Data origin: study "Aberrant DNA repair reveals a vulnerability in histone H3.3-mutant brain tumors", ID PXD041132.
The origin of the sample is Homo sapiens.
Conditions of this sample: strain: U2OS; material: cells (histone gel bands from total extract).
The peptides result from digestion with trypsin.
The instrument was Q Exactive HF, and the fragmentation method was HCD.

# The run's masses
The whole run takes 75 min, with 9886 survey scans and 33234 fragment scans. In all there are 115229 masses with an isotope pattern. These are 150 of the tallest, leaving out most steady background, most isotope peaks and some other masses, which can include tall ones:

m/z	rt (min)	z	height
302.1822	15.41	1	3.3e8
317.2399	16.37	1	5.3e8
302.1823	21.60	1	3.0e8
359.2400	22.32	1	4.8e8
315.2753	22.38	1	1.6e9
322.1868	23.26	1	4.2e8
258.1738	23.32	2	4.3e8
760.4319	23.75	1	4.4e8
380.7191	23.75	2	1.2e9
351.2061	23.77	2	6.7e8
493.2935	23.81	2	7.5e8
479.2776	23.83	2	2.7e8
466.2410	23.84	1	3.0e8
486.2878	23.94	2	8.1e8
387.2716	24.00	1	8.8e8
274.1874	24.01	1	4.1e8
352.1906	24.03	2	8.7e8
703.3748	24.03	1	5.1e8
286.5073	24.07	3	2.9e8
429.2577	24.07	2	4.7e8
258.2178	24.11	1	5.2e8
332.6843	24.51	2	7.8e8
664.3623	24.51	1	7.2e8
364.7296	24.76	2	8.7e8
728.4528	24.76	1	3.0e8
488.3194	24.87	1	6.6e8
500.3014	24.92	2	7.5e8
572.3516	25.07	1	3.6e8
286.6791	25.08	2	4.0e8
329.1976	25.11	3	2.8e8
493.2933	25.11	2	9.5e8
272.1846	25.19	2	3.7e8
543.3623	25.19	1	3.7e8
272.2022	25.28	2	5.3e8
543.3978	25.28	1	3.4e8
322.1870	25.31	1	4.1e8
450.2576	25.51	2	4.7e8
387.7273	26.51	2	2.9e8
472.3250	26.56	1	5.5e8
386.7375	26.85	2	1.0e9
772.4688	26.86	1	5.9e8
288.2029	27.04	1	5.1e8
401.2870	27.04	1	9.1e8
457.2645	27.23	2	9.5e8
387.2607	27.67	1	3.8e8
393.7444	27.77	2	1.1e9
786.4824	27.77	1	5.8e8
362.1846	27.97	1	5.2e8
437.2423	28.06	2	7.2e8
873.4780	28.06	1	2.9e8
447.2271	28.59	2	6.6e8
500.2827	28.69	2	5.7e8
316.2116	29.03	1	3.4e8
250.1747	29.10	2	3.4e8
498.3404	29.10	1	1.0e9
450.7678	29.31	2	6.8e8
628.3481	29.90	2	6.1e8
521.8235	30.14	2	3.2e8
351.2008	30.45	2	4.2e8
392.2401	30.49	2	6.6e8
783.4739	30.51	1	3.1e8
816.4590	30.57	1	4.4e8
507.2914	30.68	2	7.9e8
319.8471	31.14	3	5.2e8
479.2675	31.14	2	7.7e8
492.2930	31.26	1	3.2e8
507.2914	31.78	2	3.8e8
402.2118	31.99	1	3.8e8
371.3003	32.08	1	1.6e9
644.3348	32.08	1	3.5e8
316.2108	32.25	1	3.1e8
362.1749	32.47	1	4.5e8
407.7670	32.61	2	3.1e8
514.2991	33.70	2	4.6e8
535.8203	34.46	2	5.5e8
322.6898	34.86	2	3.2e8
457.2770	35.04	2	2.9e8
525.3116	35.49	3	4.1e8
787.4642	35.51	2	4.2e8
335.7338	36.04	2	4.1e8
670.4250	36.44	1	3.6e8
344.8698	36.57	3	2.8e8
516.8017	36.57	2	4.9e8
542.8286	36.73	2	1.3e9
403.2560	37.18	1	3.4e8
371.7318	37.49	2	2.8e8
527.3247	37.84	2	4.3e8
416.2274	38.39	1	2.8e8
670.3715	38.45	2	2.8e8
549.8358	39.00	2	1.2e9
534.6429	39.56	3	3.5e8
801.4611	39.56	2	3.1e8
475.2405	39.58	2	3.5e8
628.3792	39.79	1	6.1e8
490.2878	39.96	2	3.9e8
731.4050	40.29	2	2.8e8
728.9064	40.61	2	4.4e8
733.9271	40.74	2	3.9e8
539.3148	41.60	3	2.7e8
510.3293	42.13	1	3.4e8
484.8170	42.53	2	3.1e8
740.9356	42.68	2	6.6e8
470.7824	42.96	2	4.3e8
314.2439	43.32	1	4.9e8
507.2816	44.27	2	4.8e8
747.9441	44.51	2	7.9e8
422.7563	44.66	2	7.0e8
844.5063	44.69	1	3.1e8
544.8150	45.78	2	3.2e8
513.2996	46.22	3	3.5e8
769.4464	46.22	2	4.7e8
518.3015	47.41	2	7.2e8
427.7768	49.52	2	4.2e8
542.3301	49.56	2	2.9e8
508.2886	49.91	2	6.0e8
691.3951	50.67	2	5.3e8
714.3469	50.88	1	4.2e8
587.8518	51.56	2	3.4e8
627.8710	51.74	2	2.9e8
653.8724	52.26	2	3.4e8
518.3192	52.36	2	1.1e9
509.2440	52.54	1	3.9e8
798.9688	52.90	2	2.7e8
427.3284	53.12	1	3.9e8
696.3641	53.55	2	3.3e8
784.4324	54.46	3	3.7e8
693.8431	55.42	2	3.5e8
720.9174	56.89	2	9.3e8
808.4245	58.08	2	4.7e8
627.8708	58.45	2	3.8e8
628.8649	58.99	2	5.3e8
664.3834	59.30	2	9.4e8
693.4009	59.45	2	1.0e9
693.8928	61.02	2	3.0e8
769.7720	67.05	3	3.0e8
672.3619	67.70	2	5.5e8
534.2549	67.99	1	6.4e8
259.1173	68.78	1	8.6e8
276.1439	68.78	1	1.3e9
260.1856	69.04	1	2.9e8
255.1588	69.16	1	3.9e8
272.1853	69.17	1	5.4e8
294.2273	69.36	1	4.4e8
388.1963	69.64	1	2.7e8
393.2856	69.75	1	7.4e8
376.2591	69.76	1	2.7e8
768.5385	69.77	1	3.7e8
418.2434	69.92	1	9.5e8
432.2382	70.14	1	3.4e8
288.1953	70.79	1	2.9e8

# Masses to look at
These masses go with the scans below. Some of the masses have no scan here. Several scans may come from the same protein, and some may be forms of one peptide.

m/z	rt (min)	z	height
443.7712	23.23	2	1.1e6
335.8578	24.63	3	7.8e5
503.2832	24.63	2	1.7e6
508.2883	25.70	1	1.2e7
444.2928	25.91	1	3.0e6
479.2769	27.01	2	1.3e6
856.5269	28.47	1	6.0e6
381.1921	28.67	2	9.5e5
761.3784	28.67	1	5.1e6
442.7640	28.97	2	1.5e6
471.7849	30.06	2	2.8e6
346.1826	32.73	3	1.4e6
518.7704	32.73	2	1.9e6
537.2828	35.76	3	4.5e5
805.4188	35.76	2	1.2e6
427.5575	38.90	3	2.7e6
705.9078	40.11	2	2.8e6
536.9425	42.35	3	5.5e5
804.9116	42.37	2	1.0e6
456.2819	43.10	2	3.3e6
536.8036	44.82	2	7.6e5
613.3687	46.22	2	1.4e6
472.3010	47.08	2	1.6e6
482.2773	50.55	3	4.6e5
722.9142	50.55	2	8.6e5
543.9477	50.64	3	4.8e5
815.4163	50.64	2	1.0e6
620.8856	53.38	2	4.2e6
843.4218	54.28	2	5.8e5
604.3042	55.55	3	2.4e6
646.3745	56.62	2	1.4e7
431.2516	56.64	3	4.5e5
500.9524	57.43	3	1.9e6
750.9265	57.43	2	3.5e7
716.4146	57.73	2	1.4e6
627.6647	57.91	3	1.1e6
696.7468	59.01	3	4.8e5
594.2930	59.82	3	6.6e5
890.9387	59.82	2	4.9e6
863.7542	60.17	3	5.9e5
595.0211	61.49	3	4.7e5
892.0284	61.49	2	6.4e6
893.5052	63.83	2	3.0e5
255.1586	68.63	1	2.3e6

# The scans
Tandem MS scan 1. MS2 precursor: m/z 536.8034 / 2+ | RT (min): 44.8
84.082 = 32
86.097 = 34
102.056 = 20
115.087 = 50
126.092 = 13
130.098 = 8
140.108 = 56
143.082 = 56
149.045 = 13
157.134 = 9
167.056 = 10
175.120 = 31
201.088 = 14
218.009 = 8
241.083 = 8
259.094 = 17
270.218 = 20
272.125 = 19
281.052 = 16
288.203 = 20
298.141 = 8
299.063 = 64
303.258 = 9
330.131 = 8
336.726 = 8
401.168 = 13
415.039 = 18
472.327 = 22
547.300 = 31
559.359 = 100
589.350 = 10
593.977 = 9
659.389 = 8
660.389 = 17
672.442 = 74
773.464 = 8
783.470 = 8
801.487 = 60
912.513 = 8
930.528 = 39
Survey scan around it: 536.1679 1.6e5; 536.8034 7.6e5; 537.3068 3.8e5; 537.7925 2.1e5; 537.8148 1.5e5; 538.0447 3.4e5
Plausible peptides:
#1 AAEELSK[+56.0262]LR - 0.90
From: Programmed cell death 6-interacting protein (PDCD6IP, Q8WUM4)
Assigned peaks:
ion	m/z
y4	559.36
y5	672.44
y6	801.49
b2	143.08
a2	115.09
y7	930.53
immonium L/I	86.10
y1	175.12
y3	472.33
immonium E	102.06
y2	288.20
b3	272.13
internal-EE	259.09
internal-AE	201.09
b4	401.17
y6-H2O	783.47
internal-EE-H2O	241.08
internal-AEE	330.13
y7-H2O	912.51
y5 2+	336.73

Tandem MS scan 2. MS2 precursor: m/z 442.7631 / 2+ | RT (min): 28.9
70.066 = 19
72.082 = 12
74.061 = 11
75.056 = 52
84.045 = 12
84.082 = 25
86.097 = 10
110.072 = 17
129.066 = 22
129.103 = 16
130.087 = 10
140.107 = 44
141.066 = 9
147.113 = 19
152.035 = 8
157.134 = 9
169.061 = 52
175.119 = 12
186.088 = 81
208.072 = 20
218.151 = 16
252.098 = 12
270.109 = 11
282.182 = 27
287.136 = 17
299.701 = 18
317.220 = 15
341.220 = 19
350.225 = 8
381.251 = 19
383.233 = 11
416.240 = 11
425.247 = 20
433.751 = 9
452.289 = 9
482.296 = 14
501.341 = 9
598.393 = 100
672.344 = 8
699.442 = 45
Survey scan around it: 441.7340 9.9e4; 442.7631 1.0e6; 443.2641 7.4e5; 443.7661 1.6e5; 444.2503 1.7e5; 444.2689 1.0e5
Plausible peptides:
#1 GQTPK[+56.0262]VAK - 0.90
From: Ubiquitin-like FUBI-ribosomal protein eS30 fusion protein (FAU, P62861)
Assigned peaks:
ion	m/z
y5	598.39
b2	186.09
b2-NH3	169.06
y6	699.44
internal-PK[+56.0262]	282.18
immonium K-NH3	84.08
y6-H2O 2+	341.22
y1	147.11
immonium P	70.07
internal-PK[+56.0262]V	381.25
y5 2+	299.70
b3	287.14
y2	218.15
y1-H2O	129.10
y3	317.22
internal-TPK[+56.0262]V	482.30
immonium Q-NH3	84.05
immonium V	72.08
b3-NH3	270.11
internal-TPK[+56.0262]	383.23
immonium T	74.06
y1-NH3	130.09
y4	501.34
internal-PK[+56.0262]VA	452.29
y6 2+	350.23

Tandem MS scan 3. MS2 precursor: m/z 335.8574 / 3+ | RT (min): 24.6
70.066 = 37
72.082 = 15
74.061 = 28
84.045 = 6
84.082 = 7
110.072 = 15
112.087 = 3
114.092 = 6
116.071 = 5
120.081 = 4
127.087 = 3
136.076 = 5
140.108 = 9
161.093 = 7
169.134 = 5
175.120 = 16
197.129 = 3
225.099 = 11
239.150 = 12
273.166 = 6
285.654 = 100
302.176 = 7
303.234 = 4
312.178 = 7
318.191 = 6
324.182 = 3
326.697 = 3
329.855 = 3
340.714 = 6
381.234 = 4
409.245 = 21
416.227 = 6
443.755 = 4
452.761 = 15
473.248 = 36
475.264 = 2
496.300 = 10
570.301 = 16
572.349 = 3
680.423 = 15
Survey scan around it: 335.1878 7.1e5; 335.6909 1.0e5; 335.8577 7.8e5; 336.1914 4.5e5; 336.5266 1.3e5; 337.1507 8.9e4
Plausible peptides:
#1 TSHK[+56.0262]K[+56.0262]HR - 0.90
From: Spindlin-1 (SPIN1, Q9Y657)
Assigned peaks:
ion	m/z
a1	74.06
y5 2+	409.25
y1	175.12
y4	680.42
y6 2+	452.76
immonium H	110.07
y3	496.30
y2	312.18
y6 3+	302.18
a2	161.09
y5 3+	273.17
y4 2+	340.71
b6 2+	416.23
y6-H2O 2+	443.76
immonium R-NH3	112.09
prec-H2O 3+	329.86

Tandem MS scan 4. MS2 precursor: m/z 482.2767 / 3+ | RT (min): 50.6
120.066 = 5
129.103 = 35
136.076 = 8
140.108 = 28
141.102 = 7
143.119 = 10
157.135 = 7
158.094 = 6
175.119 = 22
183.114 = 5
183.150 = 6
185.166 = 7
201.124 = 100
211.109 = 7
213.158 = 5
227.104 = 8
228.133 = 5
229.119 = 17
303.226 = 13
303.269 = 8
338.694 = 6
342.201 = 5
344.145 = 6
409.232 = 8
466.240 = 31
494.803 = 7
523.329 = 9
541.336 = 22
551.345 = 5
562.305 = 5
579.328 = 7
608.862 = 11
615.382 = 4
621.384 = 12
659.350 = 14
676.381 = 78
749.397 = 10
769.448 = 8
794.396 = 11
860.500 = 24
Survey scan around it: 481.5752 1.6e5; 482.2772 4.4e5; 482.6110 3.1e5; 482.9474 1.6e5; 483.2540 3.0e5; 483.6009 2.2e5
Plausible peptides:
#1 DLDLKK[+56.0262]PIYQR - 0.85
From: S-adenosylmethionine synthase isoform type-2 (MAT2A, P31153)
Assigned peaks:
ion	m/z
a2	201.12
y5	676.38
y3	466.24
y6	860.50
y1	175.12
internal-DLKK[+56.0262]	541.34
b2	229.12
y5-NH3	659.35
y9 2+	608.86
b6	769.45
immonium Y	136.08
y4	579.33
b2-H2O	211.11
y7 2+	494.80
y5 2+	338.69
y1-NH3	158.09
b3	344.15
y4-NH3	562.31
internal-LDL	342.20
y8 2+	551.35

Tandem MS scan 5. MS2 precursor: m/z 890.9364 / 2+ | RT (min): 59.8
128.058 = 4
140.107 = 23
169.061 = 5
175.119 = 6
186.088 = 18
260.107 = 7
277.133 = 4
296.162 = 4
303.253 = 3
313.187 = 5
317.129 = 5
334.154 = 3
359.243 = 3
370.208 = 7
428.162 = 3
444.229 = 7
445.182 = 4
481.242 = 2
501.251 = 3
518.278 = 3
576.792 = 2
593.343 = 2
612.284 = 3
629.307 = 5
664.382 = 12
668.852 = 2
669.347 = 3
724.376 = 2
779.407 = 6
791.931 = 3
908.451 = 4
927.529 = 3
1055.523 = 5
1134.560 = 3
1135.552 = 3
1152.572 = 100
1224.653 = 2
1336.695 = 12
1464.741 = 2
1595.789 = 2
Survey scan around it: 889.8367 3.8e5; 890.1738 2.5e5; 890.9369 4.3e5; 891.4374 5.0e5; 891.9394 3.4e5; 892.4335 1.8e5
Plausible peptides:
#1 GQMQK[+56.0262]PFEDASFALR - 0.90
From: Peptidyl-prolyl cis-trans isomerase NIMA-interacting 1 (PIN1, Q13526)
Assigned peaks:
ion	m/z
y10	1152.57
b2	186.09
y11	1336.70
y6	664.38
internal-MQK[+56.0262]	444.23
internal-QM	260.11
y1	175.12
y7	779.41
b5	629.31
b3	317.13
b2-NH3	169.06
y9	1055.52
internal-QK[+56.0262]	313.19
y8	908.45
y10-NH3	1135.55
b5-NH3	612.28
y3	359.24
y11 2+ 13C	669.35
y10-H2O	1134.56
b4-NH3	428.16
y13	1595.79
y12	1464.74
y11 2+	668.85
y12-NH3 2+	724.38
y5	593.34
y10 2+	576.79

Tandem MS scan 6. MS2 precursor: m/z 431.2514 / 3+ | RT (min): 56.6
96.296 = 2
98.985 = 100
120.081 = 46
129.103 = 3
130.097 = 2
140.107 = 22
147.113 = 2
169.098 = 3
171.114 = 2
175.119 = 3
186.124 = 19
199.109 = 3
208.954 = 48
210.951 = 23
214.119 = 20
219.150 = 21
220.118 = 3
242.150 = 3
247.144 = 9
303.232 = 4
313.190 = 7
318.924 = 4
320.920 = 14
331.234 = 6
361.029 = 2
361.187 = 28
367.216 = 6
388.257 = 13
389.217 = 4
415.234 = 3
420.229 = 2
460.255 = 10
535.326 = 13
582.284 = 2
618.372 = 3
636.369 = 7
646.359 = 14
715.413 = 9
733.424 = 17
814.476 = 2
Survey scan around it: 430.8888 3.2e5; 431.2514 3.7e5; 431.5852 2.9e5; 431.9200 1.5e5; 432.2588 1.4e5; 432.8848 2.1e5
Plausible peptides:
#1 FVNVVPTFGK[+56.0262]K - 0.90
From: Ubiquitin-like FUBI-ribosomal protein eS30 fusion protein (FAU, P62861)
Assigned peaks:
ion	m/z
immonium F	120.08
b3	361.19
a2	219.15
y6	733.42
y4	535.33
y3	388.26
b4	460.26
y6-H2O	715.41
b2	247.14
y5	636.37
internal-VNV	313.19
y6 2+	367.22
y2	331.23
internal-FGK[+56.0262]	389.22
y1-H2O	129.10
y1	147.11
y7-H2O	814.48

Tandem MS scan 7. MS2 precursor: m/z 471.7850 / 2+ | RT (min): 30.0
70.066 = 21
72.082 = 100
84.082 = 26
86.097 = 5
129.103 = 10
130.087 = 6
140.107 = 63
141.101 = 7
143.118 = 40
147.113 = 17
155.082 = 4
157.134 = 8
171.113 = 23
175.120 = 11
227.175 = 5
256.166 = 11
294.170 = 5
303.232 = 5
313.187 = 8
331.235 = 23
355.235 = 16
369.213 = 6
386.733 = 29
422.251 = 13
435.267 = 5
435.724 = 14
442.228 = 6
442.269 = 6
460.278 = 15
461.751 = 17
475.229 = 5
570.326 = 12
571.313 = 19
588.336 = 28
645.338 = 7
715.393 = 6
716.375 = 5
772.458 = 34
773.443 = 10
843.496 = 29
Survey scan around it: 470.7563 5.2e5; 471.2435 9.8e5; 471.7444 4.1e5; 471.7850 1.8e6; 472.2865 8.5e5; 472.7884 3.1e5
Plausible peptides:
#1 VAK[+56.0262]QEK[+56.0262]K - 0.90
From: Ubiquitin-like FUBI-ribosomal protein eS30 fusion protein (FAU, P62861)
Assigned peaks:
ion	m/z
immonium V	72.08
a2	143.12
y5	772.46
y6	843.50
y5 2+	386.73
y4	588.34
immonium K-NH3	84.08
y2	331.24
b2	171.11
y4-NH3	571.31
y1	147.11
b3	355.24
y3	460.28
y6 2+	422.25
y4-H2O	570.33
internal-AK[+56.0262]	256.17
y1-H2O	129.10
internal-K[+56.0262]Q	313.19
y1-NH3	130.09
y3-H2O	442.27
internal-K[+56.0262]QE	442.23

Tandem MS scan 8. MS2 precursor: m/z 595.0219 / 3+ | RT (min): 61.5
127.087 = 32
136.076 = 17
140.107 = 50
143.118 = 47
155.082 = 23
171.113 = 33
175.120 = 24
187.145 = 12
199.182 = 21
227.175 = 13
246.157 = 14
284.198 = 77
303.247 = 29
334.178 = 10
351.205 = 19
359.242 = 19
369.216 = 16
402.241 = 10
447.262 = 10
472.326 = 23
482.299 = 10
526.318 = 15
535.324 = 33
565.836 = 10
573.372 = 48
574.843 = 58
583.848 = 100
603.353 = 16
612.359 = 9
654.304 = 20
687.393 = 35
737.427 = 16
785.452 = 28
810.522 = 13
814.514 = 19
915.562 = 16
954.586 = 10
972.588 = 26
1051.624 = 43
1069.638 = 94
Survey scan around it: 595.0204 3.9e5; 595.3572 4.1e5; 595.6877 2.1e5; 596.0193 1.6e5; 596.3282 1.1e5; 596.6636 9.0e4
Plausible peptides:
#1 GILLYGPPGTGK[+56.0262]TLIAR - 0.90
From: Transitional endoplasmic reticulum ATPase (VCP, P55072)
Assigned peaks:
ion	m/z
y11 2+	583.85
y10	1069.64
b3	284.20
y11-H2O 2+	574.84
y5	573.37
a2	143.12
y10-H2O	1051.62
y10 2+	535.32
b2	171.11
internal-GP-CO	127.09
y9	972.59
y1	175.12
internal-GP	155.08
y4	472.33
internal-IL-CO	199.18
y7	814.51
y3	359.24
immonium Y	136.08
y8	915.56
y12-H2O 2+	603.35
y10-H2O 2+	526.32
y2	246.16
internal-IL	227.18
y9-H2O	954.59
internal-LYG	334.18
internal-LLYG	447.26
y12 2+	612.36

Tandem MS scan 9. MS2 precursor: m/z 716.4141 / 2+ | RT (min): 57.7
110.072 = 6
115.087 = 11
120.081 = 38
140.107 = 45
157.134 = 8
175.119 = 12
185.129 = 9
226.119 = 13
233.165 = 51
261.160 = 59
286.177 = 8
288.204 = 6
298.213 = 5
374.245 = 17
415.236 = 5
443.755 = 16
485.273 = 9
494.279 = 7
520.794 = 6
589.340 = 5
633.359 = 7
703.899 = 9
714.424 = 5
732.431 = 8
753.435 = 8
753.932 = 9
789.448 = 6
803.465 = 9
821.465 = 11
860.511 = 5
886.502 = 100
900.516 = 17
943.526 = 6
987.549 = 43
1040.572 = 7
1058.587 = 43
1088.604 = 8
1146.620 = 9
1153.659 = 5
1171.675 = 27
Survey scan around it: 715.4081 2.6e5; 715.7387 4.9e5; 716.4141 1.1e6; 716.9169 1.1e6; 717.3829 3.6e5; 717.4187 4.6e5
Plausible peptides:
#1 FLLATPTK[+56.0262]SELR - 0.85
From: BTB/POZ domain-containing protein KCTD9 (KCTD9, Q7L273)
Assigned peaks:
ion	m/z
y7	886.50
b2	261.16
a2	233.17
y9	1058.59
y8	987.55
immonium F	120.08
y10	1171.68
b3	374.25
y7 2+	443.76
y1	175.12
internal-LA	185.13
y8-H2O 2+	485.27
internal-TK[+56.0262]	286.18
internal-LA-CO	157.13
y9-H2O	1040.57
y8 2+	494.28
y6	789.45
y2	288.20
y9-H2O 2+	520.79
internal-LLA	298.21
y10-H2O	1153.66

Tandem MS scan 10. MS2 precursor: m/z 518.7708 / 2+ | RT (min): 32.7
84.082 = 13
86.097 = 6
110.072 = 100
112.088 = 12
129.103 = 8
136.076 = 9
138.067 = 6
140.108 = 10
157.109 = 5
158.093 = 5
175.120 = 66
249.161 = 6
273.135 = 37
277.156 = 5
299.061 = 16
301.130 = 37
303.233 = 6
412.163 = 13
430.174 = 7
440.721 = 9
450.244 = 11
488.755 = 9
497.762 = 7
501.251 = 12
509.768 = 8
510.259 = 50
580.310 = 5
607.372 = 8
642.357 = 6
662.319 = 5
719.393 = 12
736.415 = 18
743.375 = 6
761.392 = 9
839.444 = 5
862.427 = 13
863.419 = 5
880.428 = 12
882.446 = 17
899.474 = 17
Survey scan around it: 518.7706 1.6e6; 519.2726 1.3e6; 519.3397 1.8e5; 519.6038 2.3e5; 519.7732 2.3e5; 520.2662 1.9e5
Plausible peptides:
#1 HYELYRR - 0.95
From: Septin-10 (SEPTIN10, Q9P0V9) (or a close relative)
Assigned peaks:
ion	m/z
immonium H	110.07
y1	175.12
prec-NH3 2+	510.26
b2	301.13
a2	273.14
y5	736.42
y6	899.47
y6-NH3	882.45
b6	862.43
b3-H2O	412.16
immonium R-NH3	112.09
y5-NH3	719.39
y6 2+	450.24
immonium Y	136.08
prec-H2O 2+	509.77
y4	607.37
b3	430.17
immonium L/I	86.10
internal-LY-CO	249.16
y1-NH3	158.09
internal-LY	277.16
y1-H2O	157.11

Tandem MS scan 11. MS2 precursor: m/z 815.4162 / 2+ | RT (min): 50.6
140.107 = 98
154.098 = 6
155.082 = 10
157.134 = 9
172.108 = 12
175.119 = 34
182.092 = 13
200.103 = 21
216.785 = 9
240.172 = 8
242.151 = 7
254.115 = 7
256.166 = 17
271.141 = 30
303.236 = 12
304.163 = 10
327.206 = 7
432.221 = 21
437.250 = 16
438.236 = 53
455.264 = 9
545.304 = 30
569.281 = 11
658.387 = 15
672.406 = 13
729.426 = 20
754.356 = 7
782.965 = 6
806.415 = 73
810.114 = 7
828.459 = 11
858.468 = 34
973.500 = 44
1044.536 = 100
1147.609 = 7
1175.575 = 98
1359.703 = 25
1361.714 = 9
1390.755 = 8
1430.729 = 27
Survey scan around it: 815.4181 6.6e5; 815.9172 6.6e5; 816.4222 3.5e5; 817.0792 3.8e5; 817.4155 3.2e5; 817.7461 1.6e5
Plausible peptides:
#1 QAAK[+56.0262]MADEAILQER - 0.90
From: Nuclear receptor coactivator 5 (NCOA5, Q9HCD5)
Assigned peaks:
ion	m/z
y9	1044.54
y10	1175.58
prec-H2O 2+	806.42
b4-NH3	438.24
y8	973.50
y7	858.47
y1	175.12
y4	545.30
b3	271.14
y12	1430.73
y11	1359.70
y3	432.22
b2	200.10
y6	729.43
internal-AK[+56.0262]	256.17
b4-H2O	437.25
y5	658.39
b2-H2O	182.09
a2	172.11
b5-NH3	569.28
y2	304.16
b4	455.26
b3-NH3	254.12
b7-H2O	754.36
internal-LQ	242.15
internal-AAK[+56.0262]	327.21

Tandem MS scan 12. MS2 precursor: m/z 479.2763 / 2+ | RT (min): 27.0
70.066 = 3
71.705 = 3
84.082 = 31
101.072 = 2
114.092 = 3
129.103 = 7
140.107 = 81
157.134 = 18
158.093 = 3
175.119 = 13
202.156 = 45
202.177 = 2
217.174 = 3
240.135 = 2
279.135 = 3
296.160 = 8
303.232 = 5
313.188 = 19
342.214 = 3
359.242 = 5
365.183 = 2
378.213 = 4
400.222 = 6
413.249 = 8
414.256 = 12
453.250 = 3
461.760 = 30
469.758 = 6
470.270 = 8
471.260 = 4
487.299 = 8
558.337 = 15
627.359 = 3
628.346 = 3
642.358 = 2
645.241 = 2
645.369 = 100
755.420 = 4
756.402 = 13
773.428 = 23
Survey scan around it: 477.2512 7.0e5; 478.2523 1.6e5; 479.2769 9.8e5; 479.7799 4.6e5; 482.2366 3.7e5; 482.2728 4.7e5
Plausible peptides:
#1 K[+56.0262]QSAQK[+56.0262]R - 0.80
#2 [+56.0262]-KQSAQK[+56.0262]R - 0.10
From: Nuclear pore complex protein Nup107 (NUP107, P57740)
Assigned peaks under the best match:
ion	m/z
y5	645.37
y6	773.43
b2	313.19
a1	157.13
y4	558.34
y1	175.12
y6-NH3	756.40
b2-NH3	296.16
prec-H2O 2+	470.27
y3	487.30
b3	400.22
y2	359.24
b4	471.26
y6-H2O	755.42
y6-H2O 2+	378.21
y1-NH3	158.09
y2-NH3	342.21
b4-H2O	453.25
y5-H2O	627.36
y5-NH3	628.35
immonium Q	101.07

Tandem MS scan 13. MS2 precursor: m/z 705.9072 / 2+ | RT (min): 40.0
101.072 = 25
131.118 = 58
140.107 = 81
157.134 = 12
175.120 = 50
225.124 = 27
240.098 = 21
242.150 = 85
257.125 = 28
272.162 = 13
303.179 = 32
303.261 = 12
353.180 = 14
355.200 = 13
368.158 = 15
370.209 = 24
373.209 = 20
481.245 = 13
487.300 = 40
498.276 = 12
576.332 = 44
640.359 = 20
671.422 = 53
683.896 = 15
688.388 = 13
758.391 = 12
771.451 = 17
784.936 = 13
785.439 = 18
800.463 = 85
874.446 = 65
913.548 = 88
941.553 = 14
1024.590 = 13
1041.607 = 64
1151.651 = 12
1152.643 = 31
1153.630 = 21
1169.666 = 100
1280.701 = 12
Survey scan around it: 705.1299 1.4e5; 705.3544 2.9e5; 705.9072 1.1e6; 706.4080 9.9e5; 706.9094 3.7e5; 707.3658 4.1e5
Plausible peptides:
#1 LQQQLEK[+56.0262]K[+56.0262]QR - 0.90
From: tRNA (guanine-N(7)-)-methyltransferase non-catalytic subunit WDR4 (WDR4, P57081)
Assigned peaks:
ion	m/z
y8	1169.67
y6	913.55
b2	242.15
y5	800.46
y7	1041.61
y4	671.42
y1	175.12
y8-H2O 2+	576.33
y3	487.30
y2	303.18
y8-NH3	1152.64
internal-QQ	257.13
b2-NH3	225.12
immonium Q	101.07
b3	370.21
y9-H2O 2+	640.36
b3-NH3	353.18
y7-NH3	1024.59
b4-NH3	481.25
y8-H2O	1151.65
y9-NH3	1280.70

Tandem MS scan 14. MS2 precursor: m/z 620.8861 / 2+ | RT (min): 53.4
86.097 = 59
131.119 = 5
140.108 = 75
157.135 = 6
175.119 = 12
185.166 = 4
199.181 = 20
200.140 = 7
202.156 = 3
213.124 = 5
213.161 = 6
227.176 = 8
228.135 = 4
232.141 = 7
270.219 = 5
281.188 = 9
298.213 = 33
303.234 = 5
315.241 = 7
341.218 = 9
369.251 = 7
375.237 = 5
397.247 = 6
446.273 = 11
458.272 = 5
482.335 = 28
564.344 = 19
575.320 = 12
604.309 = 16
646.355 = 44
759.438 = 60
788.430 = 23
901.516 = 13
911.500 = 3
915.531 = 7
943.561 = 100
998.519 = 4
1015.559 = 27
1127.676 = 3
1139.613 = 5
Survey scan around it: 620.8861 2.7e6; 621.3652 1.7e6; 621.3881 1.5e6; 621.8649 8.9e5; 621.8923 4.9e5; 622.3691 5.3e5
Plausible peptides:
#1 LK[+56.0262]K[+56.0262]LAETLGR - 0.90
From: LIM and senescent cell antigen-like-containing domain protein 1 (LIMS1, P48059)
Assigned peaks:
ion	m/z
y8	943.56
y7	759.44
immonium L/I	86.10
y6	646.36
b2	298.21
b3	482.34
y9 2+	564.34
y1	175.12
y5	575.32
y4	446.27
b2-NH3	281.19
y2	232.14
internal-K[+56.0262]K[+56.0262]	369.25
a2	270.22
y9	1127.68

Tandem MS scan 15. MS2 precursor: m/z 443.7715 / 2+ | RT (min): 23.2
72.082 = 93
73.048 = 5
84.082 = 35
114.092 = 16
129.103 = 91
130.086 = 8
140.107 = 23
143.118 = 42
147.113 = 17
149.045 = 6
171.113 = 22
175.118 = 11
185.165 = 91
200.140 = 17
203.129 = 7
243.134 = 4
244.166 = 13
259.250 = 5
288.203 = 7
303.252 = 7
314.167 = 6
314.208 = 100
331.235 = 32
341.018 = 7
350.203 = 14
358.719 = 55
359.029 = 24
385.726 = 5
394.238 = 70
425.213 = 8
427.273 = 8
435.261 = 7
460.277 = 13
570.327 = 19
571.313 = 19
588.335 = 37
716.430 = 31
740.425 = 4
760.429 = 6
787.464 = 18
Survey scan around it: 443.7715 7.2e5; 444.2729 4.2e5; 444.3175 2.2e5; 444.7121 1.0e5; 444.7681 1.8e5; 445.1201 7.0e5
Compared with scan 7, this peptide measures about 56.03 Da lighter. Shared peaks include that scan's b2, y1, y2, y3 and y4. Shifted by that mass, divided by the ion's charge: scan 7's y5 to 716.43, y5 2+ to 358.72, y6 to 787.46, y6 2+ to 394.24.
Plausible peptides:
#1 VAKQEK[+56.0262]K - 0.90
From: Ubiquitin-like FUBI-ribosomal protein eS30 fusion protein (FAU, P62861)
Assigned peaks:
ion	m/z
y2-NH3	314.21
immonium V	72.08
y1-H2O	129.10
y6 2+	394.24
y5 2+	358.72
a2	143.12
y4	588.34
immonium K-NH3	84.08
y2	331.24
y5	716.43
b2	171.11
y4-NH3	571.31
y4-H2O	570.33
y6	787.46
internal-AK	200.14
y1	147.11
y5-NH3 2+	350.20
y3	460.28
y1-NH3	130.09
prec-NH3 2+	435.26
y6-NH3 2+	385.73
b6	740.43

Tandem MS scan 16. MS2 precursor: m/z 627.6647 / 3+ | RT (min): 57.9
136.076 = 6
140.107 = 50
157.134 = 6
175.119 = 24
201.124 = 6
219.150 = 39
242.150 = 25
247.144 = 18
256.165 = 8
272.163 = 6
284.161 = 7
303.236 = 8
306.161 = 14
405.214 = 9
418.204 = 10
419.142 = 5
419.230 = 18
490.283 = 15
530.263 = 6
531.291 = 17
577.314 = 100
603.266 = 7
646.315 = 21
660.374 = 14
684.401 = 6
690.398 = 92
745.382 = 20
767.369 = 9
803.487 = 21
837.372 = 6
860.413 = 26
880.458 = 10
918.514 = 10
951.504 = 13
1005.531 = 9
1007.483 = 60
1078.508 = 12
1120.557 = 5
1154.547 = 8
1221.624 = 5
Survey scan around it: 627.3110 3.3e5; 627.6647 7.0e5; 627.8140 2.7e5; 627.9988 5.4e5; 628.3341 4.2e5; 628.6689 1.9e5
Plausible peptides:
#1 IQYAK[+56.0262]TDSDIISK[+56.0262]MR - 0.90
From: U2 small nuclear ribonucleoprotein B'' (SNRPB2, P08579)
Assigned peaks:
ion	m/z
y4	577.31
y5	690.40
b2	242.15
y1	175.12
y6	803.49
internal-YAK[+56.0262]	419.23
y3	490.28
y2	306.16
b5	660.37
b9	1078.51
y7	918.51
y8	1005.53
b3	405.21
internal-AK[+56.0262]	256.17
internal-IS	201.12
internal-SK[+56.0262]	272.16
immonium Y	136.08
y10	1221.62
internal-TDSD	419.14
y9	1120.56

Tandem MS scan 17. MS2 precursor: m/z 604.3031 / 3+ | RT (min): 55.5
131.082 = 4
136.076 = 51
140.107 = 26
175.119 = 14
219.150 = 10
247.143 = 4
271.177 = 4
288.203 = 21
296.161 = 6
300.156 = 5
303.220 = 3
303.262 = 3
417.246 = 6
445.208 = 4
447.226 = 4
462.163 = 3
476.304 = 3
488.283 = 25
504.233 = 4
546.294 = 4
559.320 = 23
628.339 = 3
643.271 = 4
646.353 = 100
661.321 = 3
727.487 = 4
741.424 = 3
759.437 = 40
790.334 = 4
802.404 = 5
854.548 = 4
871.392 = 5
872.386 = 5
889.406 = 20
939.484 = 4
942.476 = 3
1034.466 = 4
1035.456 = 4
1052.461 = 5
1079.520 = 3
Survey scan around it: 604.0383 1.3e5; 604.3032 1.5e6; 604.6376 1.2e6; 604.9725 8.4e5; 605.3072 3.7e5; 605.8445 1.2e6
Plausible peptides:
#1 VFDK[+56.0262]DGNGYISAAELR - 0.90
From: Calmodulin-1 (CALM1, P0DP23)
Assigned peaks:
ion	m/z
y6	646.35
immonium Y	136.08
y7	759.44
y4	488.28
y5	559.32
y2	288.20
b8	889.41
y1	175.12
a2	219.15
y3	417.25
internal-DK[+56.0262]	300.16
b8-NH3	872.39
b8-H2O	871.39
b9	1052.46
b2	247.14
b4	546.29
y2-NH3	271.18
b8 2+	445.21
b9-H2O	1034.47
internal-FDK[+56.0262]	447.23
b5	661.32
y7-H2O	741.42
y6-H2O	628.34

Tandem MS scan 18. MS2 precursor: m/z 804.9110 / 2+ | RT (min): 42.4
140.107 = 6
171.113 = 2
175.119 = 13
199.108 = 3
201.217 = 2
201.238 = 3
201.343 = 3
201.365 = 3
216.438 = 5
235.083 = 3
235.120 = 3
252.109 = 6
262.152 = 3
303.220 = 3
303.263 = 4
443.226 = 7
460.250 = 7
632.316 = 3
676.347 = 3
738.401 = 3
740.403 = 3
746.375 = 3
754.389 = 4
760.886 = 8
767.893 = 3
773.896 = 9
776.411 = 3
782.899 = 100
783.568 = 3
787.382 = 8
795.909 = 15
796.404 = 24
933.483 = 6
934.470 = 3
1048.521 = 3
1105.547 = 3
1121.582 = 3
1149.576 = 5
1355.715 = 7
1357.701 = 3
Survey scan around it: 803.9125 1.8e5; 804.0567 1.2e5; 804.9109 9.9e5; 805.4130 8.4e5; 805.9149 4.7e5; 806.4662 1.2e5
Plausible peptides:
#1 TPSSFRQPFTPTSR - 0.99
From: Nuclear pore complex protein Nup107 (NUP107, P57740)
Assigned peaks:
ion	m/z
prec-NH3 2+	796.40
prec-H2O 2+	795.91
y1	175.12
b7-NH3	787.38
y4	460.25
y4-NH3	443.23
y8	933.48
b10	1149.58
y13 2+	754.39
b2	199.11
b6	676.35
a10	1121.58
b9	1048.52
y2	262.15
a2	171.11

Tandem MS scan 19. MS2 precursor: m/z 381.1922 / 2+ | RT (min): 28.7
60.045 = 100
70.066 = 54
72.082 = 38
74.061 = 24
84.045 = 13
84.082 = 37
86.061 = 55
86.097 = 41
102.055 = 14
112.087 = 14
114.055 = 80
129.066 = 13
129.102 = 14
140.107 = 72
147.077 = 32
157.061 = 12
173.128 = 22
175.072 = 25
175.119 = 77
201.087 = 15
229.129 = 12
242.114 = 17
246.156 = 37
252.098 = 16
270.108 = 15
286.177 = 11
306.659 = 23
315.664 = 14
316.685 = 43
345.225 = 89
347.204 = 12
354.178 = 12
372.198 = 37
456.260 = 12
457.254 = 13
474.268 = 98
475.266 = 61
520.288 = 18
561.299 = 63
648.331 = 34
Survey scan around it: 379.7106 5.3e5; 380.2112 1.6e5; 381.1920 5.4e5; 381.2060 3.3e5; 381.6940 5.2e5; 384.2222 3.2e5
Plausible peptides:
#1 [+42.0106]-ASSEVAR - 0.99
From: Septin-10 (SEPTIN10, Q9P0V9)
Assigned peaks:
ion	m/z
immonium S	60.05
y4	474.27
y3	345.23
b1	114.06
y1	175.12
y5	561.30
a1	86.06
immonium V	72.08
y2	246.16
y6	648.33
internal-SS-CO	147.08
internal-SS	175.07
b2	201.09
b3-H2O	270.11
immonium E	102.06
immonium R-NH3	112.09
y6-H2O 2+	315.66
immonium E-H2O	84.05
y4-H2O	456.26
y2-NH3	229.13
internal-SS-H2O	157.06

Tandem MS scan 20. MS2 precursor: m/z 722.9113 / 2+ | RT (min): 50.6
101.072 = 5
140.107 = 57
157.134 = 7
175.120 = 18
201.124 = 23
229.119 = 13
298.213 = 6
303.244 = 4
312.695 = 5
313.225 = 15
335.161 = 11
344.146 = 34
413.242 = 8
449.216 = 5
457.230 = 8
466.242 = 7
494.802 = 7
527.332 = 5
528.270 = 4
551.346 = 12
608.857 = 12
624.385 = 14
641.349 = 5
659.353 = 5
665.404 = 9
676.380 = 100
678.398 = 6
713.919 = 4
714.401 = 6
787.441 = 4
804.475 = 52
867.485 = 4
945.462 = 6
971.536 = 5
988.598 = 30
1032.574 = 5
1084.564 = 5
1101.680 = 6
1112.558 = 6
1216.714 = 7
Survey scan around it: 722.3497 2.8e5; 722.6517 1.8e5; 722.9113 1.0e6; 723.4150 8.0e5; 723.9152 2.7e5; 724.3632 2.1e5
The same neutral mass as scan 4, in a different charge state and at about the same time. A modification may sit on another residue here, which would move the fragments between the two sites. The peaks in common include scan 4's b2, b3, y1, y3, y5, y7 2+, y8 2+ and y9 2+.
Plausible peptides:
#1 DLDLK[+56.0262]KPIYQR - 0.90
From: S-adenosylmethionine synthase isoform type-2 (MAT2A, P31153)
Assigned peaks:
ion	m/z
y5	676.38
y6	804.48
b3	344.15
y7	988.60
a2	201.12
y1	175.12
internal-K[+56.0262]K	313.23
b2	229.12
y9 2+	608.86
y8 2+	551.35
y10 2+	665.40
internal-DLK[+56.0262]	413.24
b4	457.23
y9	1216.71
y3	466.24
y7 2+	494.80
internal-LK[+56.0262]	298.21
y8	1101.68
prec-NH3 2+	714.40
b5	641.35
y3-NH3	449.22
y5-NH3	659.35
immonium Q	101.07
y6-NH3	787.44

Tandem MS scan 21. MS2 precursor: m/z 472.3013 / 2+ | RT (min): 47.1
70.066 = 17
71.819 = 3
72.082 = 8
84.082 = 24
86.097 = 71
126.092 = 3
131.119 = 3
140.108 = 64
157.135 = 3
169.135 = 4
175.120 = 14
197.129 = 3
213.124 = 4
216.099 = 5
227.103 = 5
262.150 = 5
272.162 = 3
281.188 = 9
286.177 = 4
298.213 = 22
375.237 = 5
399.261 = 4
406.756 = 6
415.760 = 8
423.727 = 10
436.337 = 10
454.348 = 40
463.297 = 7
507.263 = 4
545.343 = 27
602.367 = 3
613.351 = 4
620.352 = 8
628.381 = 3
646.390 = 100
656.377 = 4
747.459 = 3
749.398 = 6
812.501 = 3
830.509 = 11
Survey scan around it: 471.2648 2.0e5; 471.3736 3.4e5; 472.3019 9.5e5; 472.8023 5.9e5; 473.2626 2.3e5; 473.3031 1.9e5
Plausible peptides:
#1 LK[+56.0262]TGLLSR - 0.90
From: Protein SLX4IP (SLX4IP, Q5VYV7)
Assigned peaks:
ion	m/z
y6	646.39
immonium L/I	86.10
y5	545.34
b2	298.21
y1	175.12
y7	830.51
b2-NH3	281.19
y7 2+	415.76
prec-H2O 2+	463.30
y7-H2O 2+	406.76
y2	262.15
y3	375.24
b3	399.26
internal-K[+56.0262]T	286.18
y7-H2O	812.50
y6-H2O	628.38
internal-TGL	272.16

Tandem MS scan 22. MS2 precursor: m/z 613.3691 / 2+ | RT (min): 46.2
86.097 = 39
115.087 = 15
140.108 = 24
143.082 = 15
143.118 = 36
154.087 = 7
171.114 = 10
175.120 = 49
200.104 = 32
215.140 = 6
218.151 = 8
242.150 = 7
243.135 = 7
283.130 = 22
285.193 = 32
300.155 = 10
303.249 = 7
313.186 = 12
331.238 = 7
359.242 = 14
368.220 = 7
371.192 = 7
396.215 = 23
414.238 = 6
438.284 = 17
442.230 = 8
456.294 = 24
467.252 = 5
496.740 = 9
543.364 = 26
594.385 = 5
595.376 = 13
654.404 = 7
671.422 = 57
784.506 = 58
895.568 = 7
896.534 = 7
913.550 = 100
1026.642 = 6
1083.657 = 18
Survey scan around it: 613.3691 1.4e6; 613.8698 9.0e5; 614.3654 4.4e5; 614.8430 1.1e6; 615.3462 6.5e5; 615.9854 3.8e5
Plausible peptides:
#1 AAGIEIQK[+56.0262]K[+56.0262]R - 0.90
From: Cell division cycle 5-like protein (CDC5L, Q99459)
Assigned peaks:
ion	m/z
y6	913.55
y5	784.51
y4	671.42
y1	175.12
immonium L/I	86.10
internal-GI-CO	143.12
b3	200.10
a4	285.19
y3	543.36
y8	1083.66
b2	143.08
a2	115.09
y2	359.24
b4	313.19
internal-GIE	300.16
internal-GI	171.11
b5	442.23
internal-IE	243.14
internal-IQ	242.15
internal-EIQ	371.19
a5	414.24
internal-IE-CO	215.14
y7	1026.64

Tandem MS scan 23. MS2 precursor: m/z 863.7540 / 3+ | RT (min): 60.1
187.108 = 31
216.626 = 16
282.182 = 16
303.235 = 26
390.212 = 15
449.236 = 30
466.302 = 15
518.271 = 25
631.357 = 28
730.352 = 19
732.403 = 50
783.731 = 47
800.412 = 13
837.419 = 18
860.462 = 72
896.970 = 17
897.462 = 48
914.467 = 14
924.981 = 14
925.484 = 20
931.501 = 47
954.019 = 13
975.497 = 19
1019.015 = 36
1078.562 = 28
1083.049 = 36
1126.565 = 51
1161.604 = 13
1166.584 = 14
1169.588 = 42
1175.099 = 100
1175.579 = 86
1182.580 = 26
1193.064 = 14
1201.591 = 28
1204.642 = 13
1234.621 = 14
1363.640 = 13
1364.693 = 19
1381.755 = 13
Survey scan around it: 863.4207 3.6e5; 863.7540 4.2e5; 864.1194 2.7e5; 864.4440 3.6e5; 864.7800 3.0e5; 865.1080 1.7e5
Plausible peptides:
#1 SVSDNDIRK[+56.0262]YEM[+15.9949]FAQTLQQSR via the M+1 peak - 0.90
From: Transitional endoplasmic reticulum ATPase (VCP, P55072)
Assigned peaks:
ion	m/z
y7	860.46
y6	732.40
y8	931.50
y19-CH4SO 2+	1169.59
b2	187.11
y9	1078.56
y19 2+	1201.59
y5	631.36
y4	518.27
y3	390.21
b10	1234.62
y8-NH3	914.47
y19-NH3 2+	1193.06
y10-CH4SO	1161.60

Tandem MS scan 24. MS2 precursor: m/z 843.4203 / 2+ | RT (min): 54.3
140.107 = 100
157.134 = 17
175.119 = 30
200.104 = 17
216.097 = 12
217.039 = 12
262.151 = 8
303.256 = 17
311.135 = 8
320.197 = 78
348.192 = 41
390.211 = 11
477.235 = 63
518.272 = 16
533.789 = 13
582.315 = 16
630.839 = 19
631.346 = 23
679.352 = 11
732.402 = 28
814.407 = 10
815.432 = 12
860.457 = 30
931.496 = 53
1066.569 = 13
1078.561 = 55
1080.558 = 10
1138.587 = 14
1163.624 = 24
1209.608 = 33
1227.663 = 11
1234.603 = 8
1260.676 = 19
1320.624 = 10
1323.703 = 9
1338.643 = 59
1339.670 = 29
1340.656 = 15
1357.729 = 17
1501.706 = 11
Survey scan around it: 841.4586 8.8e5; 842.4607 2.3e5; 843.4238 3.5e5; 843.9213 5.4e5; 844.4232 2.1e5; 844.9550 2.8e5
Plausible peptides:
#1 K[+56.0262]YEMFAQTLQQSR - 0.90
From: Transitional endoplasmic reticulum ATPase (VCP, P55072)
Assigned peaks:
ion	m/z
a2	320.20
b3	477.24
y11	1338.64
y9	1078.56
y8	931.50
b2	348.19
y10	1209.61
y7	860.46
y1	175.12
y6	732.40
y5	631.35
a1	157.13
internal-AQ	200.10
y4	518.27
internal-QS	216.10
y3	390.21
y12	1501.71
y11-H2O	1320.62
y2	262.15

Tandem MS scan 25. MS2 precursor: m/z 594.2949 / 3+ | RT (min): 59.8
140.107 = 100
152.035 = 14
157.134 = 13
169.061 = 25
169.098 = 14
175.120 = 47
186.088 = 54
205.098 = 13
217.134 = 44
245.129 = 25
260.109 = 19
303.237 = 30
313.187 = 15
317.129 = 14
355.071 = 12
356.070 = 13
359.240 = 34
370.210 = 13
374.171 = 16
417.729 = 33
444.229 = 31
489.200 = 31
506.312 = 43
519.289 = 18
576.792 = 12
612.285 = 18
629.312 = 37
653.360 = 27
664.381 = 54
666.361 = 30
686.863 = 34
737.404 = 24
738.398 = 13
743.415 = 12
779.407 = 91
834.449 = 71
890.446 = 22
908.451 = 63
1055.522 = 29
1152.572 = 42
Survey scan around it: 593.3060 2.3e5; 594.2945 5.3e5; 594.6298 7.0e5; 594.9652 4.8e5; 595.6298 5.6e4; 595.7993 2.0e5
Same neutral mass as scan 5, in a different charge state and at about the same time. Recurring here: scan 5's y1, y3, y6, y7, y8, y9, y10 and y10 2+.
Plausible peptides:
#1 GQMQK[+56.0262]PFEDASFALR - 0.90
From: Peptidyl-prolyl cis-trans isomerase NIMA-interacting 1 (PIN1, Q13526)
Assigned peaks:
ion	m/z
y7	779.41
y8	908.45
y6	664.38
b2	186.09
y1	175.12
internal-PF-CO	217.13
y4	506.31
y10	1152.57
b5	629.31
y3	359.24
internal-MQK[+56.0262]	444.23
internal-PFED	489.20
y9	1055.52
b2-NH3	169.06
internal-PF	245.13
y8-H2O	890.45
internal-QM	260.11
b5-NH3	612.29
internal-PFE	374.17
internal-QK[+56.0262]	313.19
b3	317.13
y10 2+	576.79

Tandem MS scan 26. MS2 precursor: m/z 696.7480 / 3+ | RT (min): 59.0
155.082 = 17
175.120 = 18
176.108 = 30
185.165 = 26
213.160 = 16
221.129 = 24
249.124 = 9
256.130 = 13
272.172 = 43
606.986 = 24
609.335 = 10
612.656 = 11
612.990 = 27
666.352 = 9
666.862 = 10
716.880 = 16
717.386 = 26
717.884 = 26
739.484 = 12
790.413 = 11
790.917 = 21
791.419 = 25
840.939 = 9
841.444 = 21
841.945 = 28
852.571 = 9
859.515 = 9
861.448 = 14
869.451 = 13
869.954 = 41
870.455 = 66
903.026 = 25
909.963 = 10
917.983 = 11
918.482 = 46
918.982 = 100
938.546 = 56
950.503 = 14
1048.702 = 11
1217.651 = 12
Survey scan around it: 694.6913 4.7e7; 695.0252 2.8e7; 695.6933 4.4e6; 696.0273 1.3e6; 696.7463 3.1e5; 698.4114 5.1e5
Plausible peptides:
#1 VLASGDNNRIPVIGPLK[+56.0262]IR - 0.30
From: Lysosomal phospholipase A and acyltransferase (PLA2G15, Q8NCC3), if the peptide is right
Assigned peaks:
ion	m/z
y17 2+	938.55
a2	185.17
y16 2+	903.03
y1	175.12
b2	213.16
y6	739.48
y9	1048.70
b13-NH3 2+	666.86
y15 2+	859.52
y7	852.57

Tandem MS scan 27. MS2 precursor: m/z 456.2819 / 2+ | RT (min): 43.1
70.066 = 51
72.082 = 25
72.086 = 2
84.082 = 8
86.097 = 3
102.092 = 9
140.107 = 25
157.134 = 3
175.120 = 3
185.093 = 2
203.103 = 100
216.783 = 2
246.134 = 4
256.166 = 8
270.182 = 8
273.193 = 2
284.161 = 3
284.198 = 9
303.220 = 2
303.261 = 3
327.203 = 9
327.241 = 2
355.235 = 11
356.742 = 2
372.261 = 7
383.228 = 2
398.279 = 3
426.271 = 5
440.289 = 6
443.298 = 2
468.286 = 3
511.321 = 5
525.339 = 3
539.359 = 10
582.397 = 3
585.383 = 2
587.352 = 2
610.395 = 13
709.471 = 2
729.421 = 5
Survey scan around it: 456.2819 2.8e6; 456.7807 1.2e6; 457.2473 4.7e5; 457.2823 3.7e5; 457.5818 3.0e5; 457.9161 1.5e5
Plausible peptides:
#1 VK[+56.0262]AK[+56.0262]AVPS - 0.90
From: NAD-dependent protein deacylase sirtuin-6 (SIRT6, Q8N6T7)
Assigned peaks:
ion	m/z
y2	203.10
immonium P	70.07
immonium V	72.08
b5	610.40
b3	355.24
b4	539.36
internal-AK[+56.0262]A	327.20
b2	284.20
b4 2+	270.18
internal-K[+56.0262]A	256.17
internal-K[+56.0262]AK[+56.0262]	440.29
internal-AK[+56.0262]AV	426.27
a5	582.40
y3-H2O	284.16
y2-H2O	185.09
b6	709.47
a3	327.24

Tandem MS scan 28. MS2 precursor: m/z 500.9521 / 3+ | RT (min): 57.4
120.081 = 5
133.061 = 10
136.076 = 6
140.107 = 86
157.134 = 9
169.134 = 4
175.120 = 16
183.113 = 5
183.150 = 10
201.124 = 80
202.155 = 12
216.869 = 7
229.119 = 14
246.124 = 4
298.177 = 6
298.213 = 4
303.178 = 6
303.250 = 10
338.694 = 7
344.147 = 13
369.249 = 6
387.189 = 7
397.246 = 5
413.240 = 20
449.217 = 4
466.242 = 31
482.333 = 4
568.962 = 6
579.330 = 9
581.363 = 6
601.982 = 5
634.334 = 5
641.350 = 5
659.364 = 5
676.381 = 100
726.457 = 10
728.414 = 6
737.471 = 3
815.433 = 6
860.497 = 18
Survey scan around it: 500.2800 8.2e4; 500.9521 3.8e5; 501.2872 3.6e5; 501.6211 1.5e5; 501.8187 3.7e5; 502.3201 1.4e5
Against scan 4, the neutral mass is about 56.03 Da heavier. Shared peaks include scan 4's b2, b3, y1, y3, y4, y5, y5 2+ and y6.
Plausible peptides:
#1 DLDLK[+56.0262]K[+56.0262]PIYQR - 0.90
From: S-adenosylmethionine synthase isoform type-2 (MAT2A, P31153)
Assigned peaks:
ion	m/z
y5	676.38
a2	201.12
y3	466.24
b6 2+	413.24
y6	860.50
y1	175.12
b2	229.12
b3	344.15
y4	579.33
y5 2+	338.69
internal-K[+56.0262]K[+56.0262]	369.25
y2	303.18
immonium Y	136.08
b5	641.35
internal-LK[+56.0262]	298.21
y3-NH3	449.22
internal-LK[+56.0262]K[+56.0262]	482.33

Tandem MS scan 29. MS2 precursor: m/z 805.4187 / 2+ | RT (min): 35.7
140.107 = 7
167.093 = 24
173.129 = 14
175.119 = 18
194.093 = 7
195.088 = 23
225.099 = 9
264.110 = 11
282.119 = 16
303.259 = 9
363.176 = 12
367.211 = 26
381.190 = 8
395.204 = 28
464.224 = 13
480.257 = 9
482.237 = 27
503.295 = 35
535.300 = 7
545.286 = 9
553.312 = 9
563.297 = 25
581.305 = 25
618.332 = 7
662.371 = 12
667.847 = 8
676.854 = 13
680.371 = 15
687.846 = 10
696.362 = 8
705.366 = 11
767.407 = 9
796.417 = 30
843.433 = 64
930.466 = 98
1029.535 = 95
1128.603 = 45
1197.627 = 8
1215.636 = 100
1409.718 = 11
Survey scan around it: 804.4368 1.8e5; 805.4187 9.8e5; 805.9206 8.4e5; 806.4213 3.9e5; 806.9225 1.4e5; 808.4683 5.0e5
Plausible peptides:
#1 TVGHSVVSPQDTVQR - 0.99
From: Phosphomannomutase 1 (PMM1, Q92871)
Assigned peaks:
ion	m/z
y11	1215.64
y8	930.47
y9	1029.54
y7	843.43
y10	1128.60
y4	503.30
prec-H2O 2+	796.42
b4	395.20
b5	482.24
a4	367.21
b6	581.31
b6-H2O	563.30
internal-GH-CO	167.09
internal-GH	195.09
y1	175.12
internal-GHS	282.12
b7	680.37
a2	173.13
b5-H2O	464.22
y12 2+	676.85
y13 2+	705.37
y13	1409.72
internal-GHS-H2O	264.11
b8	767.41
internal-HS	225.10
a6	553.31
y11-H2O	1197.63
y12-H2O 2+	667.85
y13-H2O 2+	696.36
internal-VGHS	381.19

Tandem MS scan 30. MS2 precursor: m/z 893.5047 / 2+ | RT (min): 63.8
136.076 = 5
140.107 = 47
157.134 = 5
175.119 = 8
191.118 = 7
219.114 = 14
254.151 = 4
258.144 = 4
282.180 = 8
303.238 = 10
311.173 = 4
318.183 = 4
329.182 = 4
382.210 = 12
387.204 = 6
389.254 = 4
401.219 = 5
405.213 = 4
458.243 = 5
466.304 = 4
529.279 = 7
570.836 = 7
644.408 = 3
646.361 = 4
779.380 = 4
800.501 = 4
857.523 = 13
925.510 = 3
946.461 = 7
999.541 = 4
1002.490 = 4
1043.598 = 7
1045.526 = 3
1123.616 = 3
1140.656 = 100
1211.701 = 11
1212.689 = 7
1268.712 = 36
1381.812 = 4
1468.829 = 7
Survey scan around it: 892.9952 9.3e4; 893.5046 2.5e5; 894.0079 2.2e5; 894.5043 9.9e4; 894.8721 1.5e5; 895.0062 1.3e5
Plausible peptides:
#1 AFVSLGAPWGGVAK[+56.0262]TLR - 0.90
From: Lysosomal phospholipase A and acyltransferase (PLA2G15, Q8NCC3)
Assigned peaks:
ion	m/z
y10	1140.66
y12	1268.71
b2	219.11
y8	857.52
y11	1211.70
y1	175.12
y9	1043.60
a2	191.12
y10 2+	570.84
y14	1468.83
b4-H2O	387.20
y7	800.50
b7	646.36
y3	389.25
y13	1381.81
b4	405.21
internal-SLGA	329.18
b3	318.18
internal-SLG	258.14
y5	644.41
y10-NH3	1123.62

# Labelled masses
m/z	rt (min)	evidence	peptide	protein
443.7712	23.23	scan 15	VAKQEK[+56.0262]K	FAU
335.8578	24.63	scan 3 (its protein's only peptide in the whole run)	TSHK[+56.0262]K[+56.0262]HR	SPIN1 (rests on one peptide)
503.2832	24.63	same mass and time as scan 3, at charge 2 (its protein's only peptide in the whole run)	TSHK[+56.0262]K[+56.0262]HR	SPIN1 (rests on one peptide)
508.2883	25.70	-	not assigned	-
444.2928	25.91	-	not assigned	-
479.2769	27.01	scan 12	K[+56.0262]QSAQK[+56.0262]R (site uncertain)	NUP107
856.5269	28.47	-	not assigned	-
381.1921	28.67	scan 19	[+42.0106]-ASSEVAR	SEPTIN10
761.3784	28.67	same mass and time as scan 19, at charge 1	[+42.0106]-ASSEVAR	SEPTIN10
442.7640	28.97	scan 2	GQTPK[+56.0262]VAK	FAU
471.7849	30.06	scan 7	VAK[+56.0262]QEK[+56.0262]K	FAU
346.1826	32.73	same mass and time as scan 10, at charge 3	HYELYRR	SEPTIN10 (or a close relative)
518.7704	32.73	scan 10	HYELYRR	SEPTIN10 (or a close relative)
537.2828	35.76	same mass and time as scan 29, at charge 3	TVGHSVVSPQDTVQR	PMM1
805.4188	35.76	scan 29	TVGHSVVSPQDTVQR	PMM1
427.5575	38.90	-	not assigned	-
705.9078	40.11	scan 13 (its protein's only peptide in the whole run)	LQQQLEK[+56.0262]K[+56.0262]QR	WDR4 (rests on one peptide)
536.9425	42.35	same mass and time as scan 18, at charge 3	TPSSFRQPFTPTSR	NUP107
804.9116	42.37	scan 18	TPSSFRQPFTPTSR	NUP107
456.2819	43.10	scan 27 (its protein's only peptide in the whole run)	VK[+56.0262]AK[+56.0262]AVPS	SIRT6 (rests on one peptide)
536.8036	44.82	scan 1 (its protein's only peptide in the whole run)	AAEELSK[+56.0262]LR	PDCD6IP (rests on one peptide)
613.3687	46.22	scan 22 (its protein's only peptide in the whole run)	AAGIEIQK[+56.0262]K[+56.0262]R	CDC5L (rests on one peptide)
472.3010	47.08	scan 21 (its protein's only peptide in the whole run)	LK[+56.0262]TGLLSR	SLX4IP (rests on one peptide)
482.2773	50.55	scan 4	DLDLKK[+56.0262]PIYQR	MAT2A
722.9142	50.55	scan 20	DLDLK[+56.0262]KPIYQR	MAT2A
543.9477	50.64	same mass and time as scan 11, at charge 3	QAAK[+56.0262]MADEAILQER	NCOA5
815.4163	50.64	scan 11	QAAK[+56.0262]MADEAILQER	NCOA5
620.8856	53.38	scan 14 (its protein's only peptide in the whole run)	LK[+56.0262]K[+56.0262]LAETLGR	LIMS1 (rests on one peptide)
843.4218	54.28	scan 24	K[+56.0262]YEMFAQTLQQSR	VCP
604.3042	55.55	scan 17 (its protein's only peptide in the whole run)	VFDK[+56.0262]DGNGYISAAELR	CALM1 (rests on one peptide)
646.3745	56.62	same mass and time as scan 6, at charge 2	FVNVVPTFGK[+56.0262]K	FAU
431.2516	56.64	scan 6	FVNVVPTFGK[+56.0262]K	FAU
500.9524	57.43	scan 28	DLDLK[+56.0262]K[+56.0262]PIYQR	MAT2A
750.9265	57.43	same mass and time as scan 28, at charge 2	DLDLK[+56.0262]K[+56.0262]PIYQR	MAT2A
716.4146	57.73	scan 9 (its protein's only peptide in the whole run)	FLLATPTK[+56.0262]SELR	KCTD9 (rests on one peptide)
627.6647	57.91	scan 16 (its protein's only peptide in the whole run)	IQYAK[+56.0262]TDSDIISK[+56.0262]MR	SNRPB2 (rests on one peptide)
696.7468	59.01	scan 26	VLASGDNNRIPVIGPLK[+56.0262]IR (only a guess)	PLA2G15, if the peptide is right
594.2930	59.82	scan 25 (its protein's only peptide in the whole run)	GQMQK[+56.0262]PFEDASFALR	PIN1 (rests on one peptide)
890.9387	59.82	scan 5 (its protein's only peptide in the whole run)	GQMQK[+56.0262]PFEDASFALR	PIN1 (rests on one peptide)
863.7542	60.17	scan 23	SVSDNDIRK[+56.0262]YEM[+15.9949]FAQTLQQSR via the M+1 peak	VCP
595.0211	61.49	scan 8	GILLYGPPGTGK[+56.0262]TLIAR	VCP
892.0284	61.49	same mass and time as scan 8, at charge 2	GILLYGPPGTGK[+56.0262]TLIAR	VCP
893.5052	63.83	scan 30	AFVSLGAPWGGVAK[+56.0262]TLR	PLA2G15
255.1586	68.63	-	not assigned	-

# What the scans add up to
- Scans 2, 6, 7 and 15: 3 peptides of Ubiquitin-like FUBI-ribosomal protein eS30 fusion protein (FAU, P62861). These scans cover residues 88-99 and 116-126 of its 133 residues.
- Scans 8, 23 and 24: 3 peptides of Transitional endoplasmic reticulum ATPase (VCP, P55072). These scans cover residues 240-256 and 746-766 of its 806 residues.
- Scans 10 and 19: 2 peptides of Septin-10 (SEPTIN10, Q9P0V9). These scans cover residues 2-8 and 318-324 of its 454 residues. 1 of the peptides could also come from a close relative.
- Scans 12 and 18: 2 peptides of Nuclear pore complex protein Nup107 (NUP107, P57740). These scans cover residues 25-31 and 55-68 of its 925 residues.